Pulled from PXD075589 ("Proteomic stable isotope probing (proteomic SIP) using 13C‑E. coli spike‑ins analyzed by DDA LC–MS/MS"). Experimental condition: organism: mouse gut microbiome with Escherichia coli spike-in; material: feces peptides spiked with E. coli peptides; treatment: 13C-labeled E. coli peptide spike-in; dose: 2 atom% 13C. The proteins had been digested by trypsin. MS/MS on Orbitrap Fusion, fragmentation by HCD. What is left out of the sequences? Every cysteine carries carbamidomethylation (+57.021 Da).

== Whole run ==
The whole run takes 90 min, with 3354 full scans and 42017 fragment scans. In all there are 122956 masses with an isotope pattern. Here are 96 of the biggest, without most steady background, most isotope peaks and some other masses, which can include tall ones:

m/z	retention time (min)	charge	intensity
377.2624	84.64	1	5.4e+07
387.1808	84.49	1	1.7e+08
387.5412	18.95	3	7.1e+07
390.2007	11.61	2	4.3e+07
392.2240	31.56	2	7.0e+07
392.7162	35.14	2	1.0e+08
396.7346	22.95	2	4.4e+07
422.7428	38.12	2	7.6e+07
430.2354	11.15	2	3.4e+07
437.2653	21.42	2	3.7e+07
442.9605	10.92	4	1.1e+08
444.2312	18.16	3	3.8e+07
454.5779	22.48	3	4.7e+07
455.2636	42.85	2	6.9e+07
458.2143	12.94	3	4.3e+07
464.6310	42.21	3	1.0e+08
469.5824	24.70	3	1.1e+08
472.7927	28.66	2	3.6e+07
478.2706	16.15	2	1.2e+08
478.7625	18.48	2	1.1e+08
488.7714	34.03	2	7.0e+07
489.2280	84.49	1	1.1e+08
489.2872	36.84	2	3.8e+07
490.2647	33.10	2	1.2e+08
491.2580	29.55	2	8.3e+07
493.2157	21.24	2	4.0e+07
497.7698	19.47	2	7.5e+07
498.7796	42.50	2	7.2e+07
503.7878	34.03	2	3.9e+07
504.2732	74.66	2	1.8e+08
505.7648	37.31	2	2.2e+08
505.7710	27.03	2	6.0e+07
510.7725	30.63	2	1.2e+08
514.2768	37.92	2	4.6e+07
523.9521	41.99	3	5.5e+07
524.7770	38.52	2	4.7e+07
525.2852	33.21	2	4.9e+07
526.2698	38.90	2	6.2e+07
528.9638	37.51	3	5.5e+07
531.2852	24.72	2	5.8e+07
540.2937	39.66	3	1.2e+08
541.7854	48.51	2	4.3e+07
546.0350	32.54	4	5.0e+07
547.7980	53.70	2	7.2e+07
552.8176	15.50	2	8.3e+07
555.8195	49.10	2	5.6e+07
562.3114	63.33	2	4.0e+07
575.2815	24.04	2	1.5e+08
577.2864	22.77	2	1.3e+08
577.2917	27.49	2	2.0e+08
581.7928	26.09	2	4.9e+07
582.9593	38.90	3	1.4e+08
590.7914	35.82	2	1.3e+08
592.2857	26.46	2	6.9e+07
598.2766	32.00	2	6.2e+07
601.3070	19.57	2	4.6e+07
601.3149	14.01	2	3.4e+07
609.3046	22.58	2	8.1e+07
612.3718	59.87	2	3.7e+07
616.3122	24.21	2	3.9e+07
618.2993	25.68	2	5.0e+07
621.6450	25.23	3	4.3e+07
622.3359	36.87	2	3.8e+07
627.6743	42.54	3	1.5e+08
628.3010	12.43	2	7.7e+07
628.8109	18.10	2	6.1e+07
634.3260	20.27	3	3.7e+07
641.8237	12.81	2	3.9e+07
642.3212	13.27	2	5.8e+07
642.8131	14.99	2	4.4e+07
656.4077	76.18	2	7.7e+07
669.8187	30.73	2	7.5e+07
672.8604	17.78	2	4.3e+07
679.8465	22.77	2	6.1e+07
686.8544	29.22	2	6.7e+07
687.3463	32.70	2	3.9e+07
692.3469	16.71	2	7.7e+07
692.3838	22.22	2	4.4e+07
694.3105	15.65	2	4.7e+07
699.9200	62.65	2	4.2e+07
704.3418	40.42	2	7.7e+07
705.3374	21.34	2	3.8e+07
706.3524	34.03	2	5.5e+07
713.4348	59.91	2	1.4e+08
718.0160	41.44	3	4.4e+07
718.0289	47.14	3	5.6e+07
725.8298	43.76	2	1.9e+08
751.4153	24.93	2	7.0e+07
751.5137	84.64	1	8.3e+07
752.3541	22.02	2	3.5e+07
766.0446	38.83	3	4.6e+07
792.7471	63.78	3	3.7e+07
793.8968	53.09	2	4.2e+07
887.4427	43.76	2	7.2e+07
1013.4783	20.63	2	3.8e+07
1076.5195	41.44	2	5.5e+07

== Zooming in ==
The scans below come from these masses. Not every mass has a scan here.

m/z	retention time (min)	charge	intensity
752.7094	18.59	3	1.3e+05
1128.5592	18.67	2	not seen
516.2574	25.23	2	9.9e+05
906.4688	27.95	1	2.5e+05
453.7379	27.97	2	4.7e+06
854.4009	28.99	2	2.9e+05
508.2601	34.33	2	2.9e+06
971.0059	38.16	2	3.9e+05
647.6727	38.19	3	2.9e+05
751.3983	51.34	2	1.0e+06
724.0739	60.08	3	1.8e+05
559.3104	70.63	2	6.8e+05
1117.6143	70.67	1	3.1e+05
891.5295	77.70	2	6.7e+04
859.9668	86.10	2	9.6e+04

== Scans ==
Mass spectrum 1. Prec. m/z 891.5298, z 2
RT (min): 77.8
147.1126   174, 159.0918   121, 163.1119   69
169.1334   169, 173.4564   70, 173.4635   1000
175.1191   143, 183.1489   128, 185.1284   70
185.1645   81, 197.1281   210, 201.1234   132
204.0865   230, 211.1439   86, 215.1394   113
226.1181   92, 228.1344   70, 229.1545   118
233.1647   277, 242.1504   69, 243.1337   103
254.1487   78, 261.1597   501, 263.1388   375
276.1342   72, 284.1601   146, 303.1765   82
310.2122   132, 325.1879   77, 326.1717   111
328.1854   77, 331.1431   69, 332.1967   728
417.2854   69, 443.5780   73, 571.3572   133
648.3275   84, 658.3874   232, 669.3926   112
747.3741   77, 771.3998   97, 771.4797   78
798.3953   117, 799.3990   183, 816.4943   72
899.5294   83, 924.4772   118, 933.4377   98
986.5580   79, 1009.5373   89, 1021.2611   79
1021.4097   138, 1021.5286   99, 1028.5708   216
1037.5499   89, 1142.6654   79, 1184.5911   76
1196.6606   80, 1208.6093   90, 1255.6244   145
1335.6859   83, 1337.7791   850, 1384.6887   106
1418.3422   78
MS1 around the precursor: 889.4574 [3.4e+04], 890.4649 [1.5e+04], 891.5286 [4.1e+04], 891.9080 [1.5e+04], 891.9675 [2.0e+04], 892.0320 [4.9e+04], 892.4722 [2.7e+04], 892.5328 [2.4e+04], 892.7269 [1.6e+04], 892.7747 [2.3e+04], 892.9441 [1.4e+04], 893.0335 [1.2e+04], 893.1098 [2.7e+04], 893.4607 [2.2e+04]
Candidate: IFALPVIEQISPVLSR, 0.99
Interpreted peaks:
m/z 175.1191: y1+
m/z 571.3572: y5+
m/z 658.3874: y6+
m/z 771.4797: y7+
m/z 899.5294: y8+
m/z 1028.5708: y9+
m/z 1337.7791: y12+
m/z 669.3926: y12++
m/z 261.1597: b2+
m/z 332.1967: b3+
m/z 233.1647: a2+
m/z 284.1601: internal SPV
m/z 310.2122: internal LPV

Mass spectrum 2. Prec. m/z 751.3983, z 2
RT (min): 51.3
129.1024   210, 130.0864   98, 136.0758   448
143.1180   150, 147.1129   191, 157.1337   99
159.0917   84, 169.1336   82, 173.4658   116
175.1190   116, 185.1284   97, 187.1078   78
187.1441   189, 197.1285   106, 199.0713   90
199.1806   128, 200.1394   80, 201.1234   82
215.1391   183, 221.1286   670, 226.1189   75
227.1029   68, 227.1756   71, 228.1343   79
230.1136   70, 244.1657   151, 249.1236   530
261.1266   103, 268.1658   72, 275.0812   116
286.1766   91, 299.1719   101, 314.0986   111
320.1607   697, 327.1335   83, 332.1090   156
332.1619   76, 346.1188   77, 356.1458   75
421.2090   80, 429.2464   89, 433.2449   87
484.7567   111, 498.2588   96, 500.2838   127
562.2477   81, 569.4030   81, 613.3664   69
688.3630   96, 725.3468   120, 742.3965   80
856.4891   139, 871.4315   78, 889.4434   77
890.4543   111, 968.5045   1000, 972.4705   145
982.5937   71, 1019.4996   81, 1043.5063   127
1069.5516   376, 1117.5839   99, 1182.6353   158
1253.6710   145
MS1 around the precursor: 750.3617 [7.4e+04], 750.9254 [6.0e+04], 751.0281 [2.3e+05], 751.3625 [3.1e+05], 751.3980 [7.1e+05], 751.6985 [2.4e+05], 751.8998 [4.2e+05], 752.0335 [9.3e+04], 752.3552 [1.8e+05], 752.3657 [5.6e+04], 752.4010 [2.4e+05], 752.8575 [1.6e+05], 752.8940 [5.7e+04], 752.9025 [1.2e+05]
Candidate: TFALTPEEIANAPK, 0.99
Interpreted peaks:
m/z 147.1129: y1+
m/z 244.1657: y2+
m/z 429.2464: y4+
m/z 500.2838: y5+
m/z 613.3664: y6+
m/z 968.5045: y9+
m/z 484.7567: y9++
m/z 1069.5516: y10+
m/z 1182.6353: y11+
m/z 1253.6710: y12+
m/z 249.1236: b2+
m/z 320.1607: b3+
m/z 433.2449: b4+
m/z 129.1024: y1-H2O+
m/z 130.0864: y1-NH3+
m/z 221.1286: a2+
m/z 157.1337: internal AL-CO
m/z 185.1284: internal AL
m/z 187.1441: internal LT-CO
m/z 197.1285: internal LT-H2O
m/z 215.1391: internal LT
m/z 227.1029: internal PE
m/z 268.1658: internal ALT-H2O
m/z 286.1766: internal ALT
m/z 299.1719: internal IAN
m/z 356.1458: internal PEE

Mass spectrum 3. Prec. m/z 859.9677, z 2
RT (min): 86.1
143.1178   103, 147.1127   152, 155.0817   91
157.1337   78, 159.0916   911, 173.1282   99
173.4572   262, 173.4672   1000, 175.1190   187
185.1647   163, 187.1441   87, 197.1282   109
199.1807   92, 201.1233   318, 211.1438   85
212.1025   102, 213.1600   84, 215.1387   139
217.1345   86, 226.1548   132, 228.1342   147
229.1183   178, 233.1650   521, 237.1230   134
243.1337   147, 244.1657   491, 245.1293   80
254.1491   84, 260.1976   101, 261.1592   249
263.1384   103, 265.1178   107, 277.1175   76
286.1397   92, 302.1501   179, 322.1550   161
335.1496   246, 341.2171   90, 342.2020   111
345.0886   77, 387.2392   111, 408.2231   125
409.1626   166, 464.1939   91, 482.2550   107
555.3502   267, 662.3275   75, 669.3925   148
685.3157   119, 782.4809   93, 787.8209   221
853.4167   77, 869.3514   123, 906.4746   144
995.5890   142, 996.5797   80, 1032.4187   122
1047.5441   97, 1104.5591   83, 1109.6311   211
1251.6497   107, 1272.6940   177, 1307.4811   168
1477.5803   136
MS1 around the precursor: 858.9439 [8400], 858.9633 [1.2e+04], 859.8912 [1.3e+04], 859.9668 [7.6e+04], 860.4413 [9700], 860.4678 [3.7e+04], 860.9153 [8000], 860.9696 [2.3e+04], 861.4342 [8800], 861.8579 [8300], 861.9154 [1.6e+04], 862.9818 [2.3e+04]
Candidate: FIWYNNVINPTLPK, 0.99
Interpreted peaks:
m/z 147.1127: y1+
m/z 244.1657: y2+
m/z 555.3502: y5+
m/z 669.3925: y6+
m/z 782.4809: y7+
m/z 995.5890: y9+
m/z 1109.6311: y10+
m/z 1272.6940: y11+
m/z 261.1592: b2+
m/z 226.1548: y2-H2O+
m/z 233.1650: a2+
m/z 464.1939: internal WYN
m/z 159.0916: immonium W

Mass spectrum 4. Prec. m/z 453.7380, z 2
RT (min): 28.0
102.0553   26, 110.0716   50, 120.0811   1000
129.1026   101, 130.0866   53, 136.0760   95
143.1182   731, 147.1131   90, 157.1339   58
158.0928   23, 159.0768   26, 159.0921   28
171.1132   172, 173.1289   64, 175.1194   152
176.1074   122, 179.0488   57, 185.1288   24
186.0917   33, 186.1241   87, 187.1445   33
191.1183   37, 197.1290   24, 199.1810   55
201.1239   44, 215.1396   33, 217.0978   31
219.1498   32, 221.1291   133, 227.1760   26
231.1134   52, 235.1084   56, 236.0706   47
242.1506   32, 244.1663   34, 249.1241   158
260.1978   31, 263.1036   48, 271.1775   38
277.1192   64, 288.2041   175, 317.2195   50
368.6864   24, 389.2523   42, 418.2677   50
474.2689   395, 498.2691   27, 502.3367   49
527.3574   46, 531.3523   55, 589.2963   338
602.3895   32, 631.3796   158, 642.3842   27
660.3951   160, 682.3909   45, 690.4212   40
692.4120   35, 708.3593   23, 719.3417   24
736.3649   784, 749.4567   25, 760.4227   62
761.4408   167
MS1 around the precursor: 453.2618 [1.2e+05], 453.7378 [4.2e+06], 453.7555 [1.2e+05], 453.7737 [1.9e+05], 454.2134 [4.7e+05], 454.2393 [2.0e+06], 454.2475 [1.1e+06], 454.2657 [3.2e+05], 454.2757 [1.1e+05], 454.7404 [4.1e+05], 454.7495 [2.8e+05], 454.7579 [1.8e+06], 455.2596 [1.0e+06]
Candidate: AVFDGELR, 0.99
Interpreted peaks:
m/z 175.1194: y1+
m/z 288.2041: y2+
m/z 474.2689: y4+
m/z 589.2963: y5+
m/z 736.3649: y6+
m/z 368.6864: y6++
m/z 171.1132: b2+
m/z 158.0928: y1-NH3+
m/z 271.1775: y2-NH3+
m/z 719.3417: y6-NH3+
m/z 143.1182: a2+
m/z 235.1084: internal FD-CO
m/z 263.1036: internal FD
m/z 102.0553: immonium E
m/z 120.0811: immonium F

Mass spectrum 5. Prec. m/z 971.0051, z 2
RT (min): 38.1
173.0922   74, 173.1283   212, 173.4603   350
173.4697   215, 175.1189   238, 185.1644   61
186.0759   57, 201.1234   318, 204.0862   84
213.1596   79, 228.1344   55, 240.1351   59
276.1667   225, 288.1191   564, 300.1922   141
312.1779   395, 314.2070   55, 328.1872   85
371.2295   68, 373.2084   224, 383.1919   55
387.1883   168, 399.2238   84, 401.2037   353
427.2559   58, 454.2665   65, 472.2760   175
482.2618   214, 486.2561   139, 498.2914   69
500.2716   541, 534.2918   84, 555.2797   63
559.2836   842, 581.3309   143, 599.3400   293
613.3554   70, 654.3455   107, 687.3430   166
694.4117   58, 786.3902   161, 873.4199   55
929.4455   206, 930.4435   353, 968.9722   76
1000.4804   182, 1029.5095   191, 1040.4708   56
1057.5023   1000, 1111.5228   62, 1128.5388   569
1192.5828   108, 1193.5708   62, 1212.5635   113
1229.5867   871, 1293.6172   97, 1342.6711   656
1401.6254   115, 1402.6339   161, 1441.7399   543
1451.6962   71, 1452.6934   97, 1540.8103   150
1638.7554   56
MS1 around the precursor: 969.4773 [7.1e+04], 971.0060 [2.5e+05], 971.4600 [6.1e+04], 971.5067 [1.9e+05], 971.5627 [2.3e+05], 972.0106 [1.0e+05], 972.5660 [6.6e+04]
Candidate: TADIVVITAGANQQPGETR, 0.99
Interpreted peaks:
m/z 175.1189: y1+
m/z 276.1667: y2+
m/z 559.2836: y5+
m/z 687.3430: y6+
m/z 929.4455: y8+
m/z 1000.4804: y9+
m/z 1057.5023: y10+
m/z 1128.5388: y11+
m/z 1229.5867: y12+
m/z 1342.6711: y13+
m/z 1441.7399: y14+
m/z 1540.8103: y15+
m/z 173.0922: b2+
m/z 288.1191: b3+
m/z 401.2037: b4+
m/z 500.2716: b5+
m/z 599.3400: b6+
m/z 1040.4708: y10-NH3+
m/z 1111.5228: y11-NH3+
m/z 1212.5635: y12-NH3+
m/z 383.1919: b4-H2O+
m/z 482.2618: b5-H2O+
m/z 581.3309: b6-H2O+
m/z 694.4117: b7-H2O+
m/z 373.2084: a4+
m/z 472.2760: a5+
m/z 185.1644: internal IV-CO
m/z 213.1596: internal IV
m/z 314.2070: internal VIT
m/z 328.1872: internal DIV
m/z 399.2238: internal ADIV
m/z 427.2559: internal DIVV

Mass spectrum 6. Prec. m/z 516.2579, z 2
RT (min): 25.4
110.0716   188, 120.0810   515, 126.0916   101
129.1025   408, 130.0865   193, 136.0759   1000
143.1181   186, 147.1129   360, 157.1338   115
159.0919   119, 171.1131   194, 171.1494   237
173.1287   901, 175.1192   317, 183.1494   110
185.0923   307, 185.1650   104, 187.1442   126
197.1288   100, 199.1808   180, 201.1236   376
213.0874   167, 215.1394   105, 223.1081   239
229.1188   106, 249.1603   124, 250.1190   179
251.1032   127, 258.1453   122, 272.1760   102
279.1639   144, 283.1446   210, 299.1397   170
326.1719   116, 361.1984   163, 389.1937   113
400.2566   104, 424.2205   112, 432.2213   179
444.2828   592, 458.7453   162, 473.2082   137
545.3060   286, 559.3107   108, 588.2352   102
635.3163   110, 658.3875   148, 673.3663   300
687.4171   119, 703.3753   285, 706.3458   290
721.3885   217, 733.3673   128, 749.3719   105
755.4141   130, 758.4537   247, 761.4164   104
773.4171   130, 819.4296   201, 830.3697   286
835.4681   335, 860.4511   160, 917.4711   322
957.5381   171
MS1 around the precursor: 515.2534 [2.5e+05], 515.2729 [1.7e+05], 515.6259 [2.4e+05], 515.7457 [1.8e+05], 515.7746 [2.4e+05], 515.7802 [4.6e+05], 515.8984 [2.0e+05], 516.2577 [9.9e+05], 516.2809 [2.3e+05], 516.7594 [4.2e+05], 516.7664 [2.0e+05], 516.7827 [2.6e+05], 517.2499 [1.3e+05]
Candidate: DPLM[Oxidation]DPSLK, 0.99
Interpreted peaks:
m/z 147.1129: y1+
m/z 444.2828: y4+
m/z 559.3107: y5+
m/z 706.3458: y6+
m/z 819.4296: y7+
m/z 458.7453: y8++
m/z 213.0874: b2+
m/z 326.1719: b3+
m/z 473.2082: b4+
m/z 588.2352: b5+
m/z 129.1025: y1-H2O+
m/z 130.0865: y1-NH3+
m/z 185.0923: a2+

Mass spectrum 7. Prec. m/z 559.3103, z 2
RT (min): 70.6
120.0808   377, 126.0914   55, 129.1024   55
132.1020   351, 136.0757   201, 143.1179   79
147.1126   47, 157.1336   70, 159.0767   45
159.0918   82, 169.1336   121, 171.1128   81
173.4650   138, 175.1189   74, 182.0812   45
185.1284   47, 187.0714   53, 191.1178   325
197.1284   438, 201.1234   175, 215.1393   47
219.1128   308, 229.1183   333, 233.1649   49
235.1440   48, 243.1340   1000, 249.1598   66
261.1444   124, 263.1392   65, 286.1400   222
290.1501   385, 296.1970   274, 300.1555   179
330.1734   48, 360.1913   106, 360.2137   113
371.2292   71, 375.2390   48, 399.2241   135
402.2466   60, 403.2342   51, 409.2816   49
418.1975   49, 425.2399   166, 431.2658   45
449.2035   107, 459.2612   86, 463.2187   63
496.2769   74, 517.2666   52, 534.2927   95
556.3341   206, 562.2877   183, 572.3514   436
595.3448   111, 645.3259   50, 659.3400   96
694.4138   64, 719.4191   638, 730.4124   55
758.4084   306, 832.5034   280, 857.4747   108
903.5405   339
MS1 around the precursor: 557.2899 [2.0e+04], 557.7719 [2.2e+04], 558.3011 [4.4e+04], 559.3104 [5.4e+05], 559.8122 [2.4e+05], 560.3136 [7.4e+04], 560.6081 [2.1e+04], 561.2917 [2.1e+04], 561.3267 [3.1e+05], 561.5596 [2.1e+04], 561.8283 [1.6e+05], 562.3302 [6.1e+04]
Candidate: IGEVYPVVEL, 0.99
Interpreted peaks:
m/z 132.1020: y1+
m/z 261.1444: y2+
m/z 360.2137: y3+
m/z 556.3341: y5+
m/z 171.1128: b2+
m/z 300.1555: b3+
m/z 399.2241: b4+
m/z 562.2877: b5+
m/z 659.3400: b6+
m/z 758.4084: b7+
m/z 857.4747: b8+
m/z 243.1340: y2-H2O+
m/z 143.1179: a2+
m/z 371.2292: a4+
m/z 534.2927: a5+
m/z 730.4124: a7+
m/z 286.1400: internal GEV
m/z 296.1970: internal PVV
m/z 360.1913: internal VYP
m/z 425.2399: internal PVVE
m/z 449.2035: internal GEVY
m/z 459.2612: internal VYPV
m/z 136.0757: immonium Y

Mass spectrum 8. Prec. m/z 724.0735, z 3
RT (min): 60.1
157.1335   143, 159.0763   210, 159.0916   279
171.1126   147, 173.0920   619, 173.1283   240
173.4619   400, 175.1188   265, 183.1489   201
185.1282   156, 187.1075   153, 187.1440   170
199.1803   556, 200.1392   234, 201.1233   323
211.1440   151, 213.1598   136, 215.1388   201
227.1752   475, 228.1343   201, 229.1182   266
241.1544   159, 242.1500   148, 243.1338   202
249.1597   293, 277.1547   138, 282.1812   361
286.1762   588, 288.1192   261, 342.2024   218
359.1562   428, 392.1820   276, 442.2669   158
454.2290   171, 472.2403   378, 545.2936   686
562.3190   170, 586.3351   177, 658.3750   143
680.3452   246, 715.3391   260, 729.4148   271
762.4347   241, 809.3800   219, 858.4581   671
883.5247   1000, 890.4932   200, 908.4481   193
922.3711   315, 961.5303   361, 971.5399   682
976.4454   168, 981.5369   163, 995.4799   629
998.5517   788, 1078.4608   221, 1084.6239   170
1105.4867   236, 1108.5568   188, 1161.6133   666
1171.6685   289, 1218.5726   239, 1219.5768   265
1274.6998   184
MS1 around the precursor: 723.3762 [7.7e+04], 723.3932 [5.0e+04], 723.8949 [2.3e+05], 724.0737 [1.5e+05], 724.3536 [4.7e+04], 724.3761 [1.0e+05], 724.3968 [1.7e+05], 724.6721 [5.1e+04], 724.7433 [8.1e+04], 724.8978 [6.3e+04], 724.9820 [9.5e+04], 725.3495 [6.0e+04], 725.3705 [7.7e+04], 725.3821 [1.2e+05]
Candidate: IGTQLGSIQTPIAQSLTTNVK, 0.90
Interpreted peaks:
m/z 562.3190: y5+
m/z 762.4347: y7+
m/z 890.4932: y8+
m/z 961.5303: y9+
m/z 1171.6685: y11+
m/z 586.3351: y11++
m/z 171.1126: b2+
m/z 545.2936: y5-NH3+
m/z 658.3750: y6-NH3+
m/z 981.5369: b10-H2O+

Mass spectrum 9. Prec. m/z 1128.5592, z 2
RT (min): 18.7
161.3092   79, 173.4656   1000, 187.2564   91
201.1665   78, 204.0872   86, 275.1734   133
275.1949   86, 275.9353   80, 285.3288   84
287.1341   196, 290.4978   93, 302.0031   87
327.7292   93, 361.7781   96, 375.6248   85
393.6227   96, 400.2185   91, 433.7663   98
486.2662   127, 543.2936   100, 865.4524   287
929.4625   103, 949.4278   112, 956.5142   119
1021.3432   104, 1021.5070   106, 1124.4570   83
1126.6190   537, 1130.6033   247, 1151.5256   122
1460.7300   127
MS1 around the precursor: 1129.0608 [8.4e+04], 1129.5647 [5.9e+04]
Candidate: TGQLPGGANPQQGGQPGPQPNAGK, 0.90
Interpreted peaks:
m/z 275.1734: y3+
m/z 486.2662: y5+
m/z 865.4524: y9+
m/z 1460.7300: y15+
m/z 287.1341: b3+
m/z 400.2185: b4+
m/z 1021.5070: b11+

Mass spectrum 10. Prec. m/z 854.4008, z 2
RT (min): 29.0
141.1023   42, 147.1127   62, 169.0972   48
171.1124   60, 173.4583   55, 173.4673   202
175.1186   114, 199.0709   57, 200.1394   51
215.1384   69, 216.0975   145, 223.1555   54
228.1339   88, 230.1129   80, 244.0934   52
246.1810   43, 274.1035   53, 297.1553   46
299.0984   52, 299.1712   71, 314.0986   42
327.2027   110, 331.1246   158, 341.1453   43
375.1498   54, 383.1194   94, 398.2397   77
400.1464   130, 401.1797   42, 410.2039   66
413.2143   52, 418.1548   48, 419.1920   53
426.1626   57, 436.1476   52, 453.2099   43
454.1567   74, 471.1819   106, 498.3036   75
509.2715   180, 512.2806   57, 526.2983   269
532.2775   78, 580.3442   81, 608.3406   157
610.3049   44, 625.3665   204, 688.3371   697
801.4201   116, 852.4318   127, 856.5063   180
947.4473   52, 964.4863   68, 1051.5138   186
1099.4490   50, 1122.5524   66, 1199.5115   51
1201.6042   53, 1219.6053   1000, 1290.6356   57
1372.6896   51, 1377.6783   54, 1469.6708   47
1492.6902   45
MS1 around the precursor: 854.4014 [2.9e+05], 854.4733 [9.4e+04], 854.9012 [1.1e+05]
Candidate: TNDSAPASYLPGGSTNR, 0.99
Interpreted peaks:
m/z 175.1186: y1+
m/z 688.3371: y7+
m/z 801.4201: y8+
m/z 964.4863: y9+
m/z 1051.5138: y10+
m/z 1122.5524: y11+
m/z 1219.6053: y12+
m/z 610.3049: y12++
m/z 1290.6356: y13+
m/z 1377.6783: y14+
m/z 1492.6902: y15+
m/z 216.0975: b2+
m/z 331.1246: b3+
m/z 418.1548: b4+
m/z 1201.6042: y12-H2O+
m/z 199.0709: b2-NH3+
m/z 314.0986: b3-NH3+
m/z 400.1464: b4-H2O+
m/z 471.1819: b5-H2O+
m/z 141.1023: internal AP-CO
m/z 169.0972: internal AP
m/z 274.1035: internal DSA
m/z 419.1920: internal PASY
m/z 532.2775: internal PASYL

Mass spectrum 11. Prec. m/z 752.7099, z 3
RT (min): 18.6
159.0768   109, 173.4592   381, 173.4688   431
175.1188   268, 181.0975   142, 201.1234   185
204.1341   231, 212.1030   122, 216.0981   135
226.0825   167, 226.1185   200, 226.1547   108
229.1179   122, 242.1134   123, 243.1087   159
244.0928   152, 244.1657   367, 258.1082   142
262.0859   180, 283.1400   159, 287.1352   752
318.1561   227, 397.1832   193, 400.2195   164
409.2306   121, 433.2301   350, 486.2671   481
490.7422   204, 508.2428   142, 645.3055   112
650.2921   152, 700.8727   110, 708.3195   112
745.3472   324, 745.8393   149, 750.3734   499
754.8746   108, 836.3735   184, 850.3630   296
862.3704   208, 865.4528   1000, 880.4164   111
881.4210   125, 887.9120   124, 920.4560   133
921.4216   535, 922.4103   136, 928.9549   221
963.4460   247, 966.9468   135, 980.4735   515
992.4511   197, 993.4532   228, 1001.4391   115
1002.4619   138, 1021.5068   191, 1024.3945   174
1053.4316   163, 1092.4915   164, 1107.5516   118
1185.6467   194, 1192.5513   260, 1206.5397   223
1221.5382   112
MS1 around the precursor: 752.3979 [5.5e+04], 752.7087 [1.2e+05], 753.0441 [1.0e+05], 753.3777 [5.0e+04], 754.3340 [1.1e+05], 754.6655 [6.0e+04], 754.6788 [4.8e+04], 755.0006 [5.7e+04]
Same neutral mass as scan 9, at another charge and at about the same time. Shared peaks include scan 9's b3+, b4+, b11+, y5+ and y9+.
Candidate: TGQLPGGANPQQGGQPGPQPNAGK, 0.90
Interpreted peaks:
m/z 204.1341: y2+
m/z 486.2671: y5+
m/z 865.4528: y9+
m/z 433.2301: y9++
m/z 1107.5516: y12+
m/z 928.9549: y20++
m/z 159.0768: b2+
m/z 287.1352: b3+
m/z 400.2195: b4+
m/z 1021.5068: b11+
m/z 212.1030: internal PGG
m/z 243.1087: internal GAN
m/z 283.1400: internal ANP
m/z 397.1832: internal PGGAN

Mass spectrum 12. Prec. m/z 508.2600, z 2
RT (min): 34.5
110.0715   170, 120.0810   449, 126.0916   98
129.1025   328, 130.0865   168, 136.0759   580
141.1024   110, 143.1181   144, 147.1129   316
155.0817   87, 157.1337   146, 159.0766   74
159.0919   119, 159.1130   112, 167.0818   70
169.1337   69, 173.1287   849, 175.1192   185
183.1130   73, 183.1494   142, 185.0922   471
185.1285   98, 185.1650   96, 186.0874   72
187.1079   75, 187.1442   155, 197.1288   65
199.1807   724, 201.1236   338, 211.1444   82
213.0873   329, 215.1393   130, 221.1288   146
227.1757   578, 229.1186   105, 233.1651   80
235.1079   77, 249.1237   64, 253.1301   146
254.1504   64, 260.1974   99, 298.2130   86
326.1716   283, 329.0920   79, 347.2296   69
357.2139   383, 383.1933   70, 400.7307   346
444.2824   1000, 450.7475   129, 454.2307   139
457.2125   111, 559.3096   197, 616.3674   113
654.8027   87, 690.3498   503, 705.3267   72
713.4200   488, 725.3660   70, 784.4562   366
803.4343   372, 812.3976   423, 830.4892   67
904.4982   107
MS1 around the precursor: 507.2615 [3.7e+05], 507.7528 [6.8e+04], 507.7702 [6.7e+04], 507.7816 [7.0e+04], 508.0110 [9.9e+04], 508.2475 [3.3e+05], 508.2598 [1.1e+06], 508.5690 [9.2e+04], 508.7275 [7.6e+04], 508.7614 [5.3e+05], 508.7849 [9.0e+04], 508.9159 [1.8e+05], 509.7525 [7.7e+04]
Compared with scan 6, this peptide measures about 16.00 Da lighter. Shared peaks include scan 6's b2+, b3+, y1+, y4+ and y5+. Shifted by that mass, divided by the ion's charge: scan 6's b4+ to 457.2125, y6+ to 690.3498, y7+ to 803.4343, y8++ to 450.7475.
Candidate: DPLMDPSLK, 0.99
Interpreted peaks:
m/z 147.1129: y1+
m/z 260.1974: y2+
m/z 347.2296: y3+
m/z 444.2824: y4+
m/z 559.3096: y5+
m/z 690.3498: y6+
m/z 803.4343: y7+
m/z 450.7475: y8++
m/z 213.0873: b2+
m/z 326.1716: b3+
m/z 457.2125: b4+
m/z 129.1025: y1-H2O+
m/z 130.0865: y1-NH3+
m/z 185.0922: a2+

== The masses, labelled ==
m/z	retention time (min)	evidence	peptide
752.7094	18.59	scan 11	TGQLPGGANPQQGGQPGPQPNAGK
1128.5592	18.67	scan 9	TGQLPGGANPQQGGQPGPQPNAGK
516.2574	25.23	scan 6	DPLM[Oxidation]DPSLK
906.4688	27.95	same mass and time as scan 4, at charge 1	AVFDGELR
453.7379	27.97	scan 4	AVFDGELR
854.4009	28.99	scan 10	TNDSAPASYLPGGSTNR
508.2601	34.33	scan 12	DPLMDPSLK
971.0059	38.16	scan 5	TADIVVITAGANQQPGETR
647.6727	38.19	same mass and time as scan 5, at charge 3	TADIVVITAGANQQPGETR
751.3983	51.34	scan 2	TFALTPEEIANAPK
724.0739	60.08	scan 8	IGTQLGSIQTPIAQSLTTNVK
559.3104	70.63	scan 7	IGEVYPVVEL
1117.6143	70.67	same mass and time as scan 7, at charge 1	IGEVYPVVEL
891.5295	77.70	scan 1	IFALPVIEQISPVLSR
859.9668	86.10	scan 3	FIWYNNVINPTLPK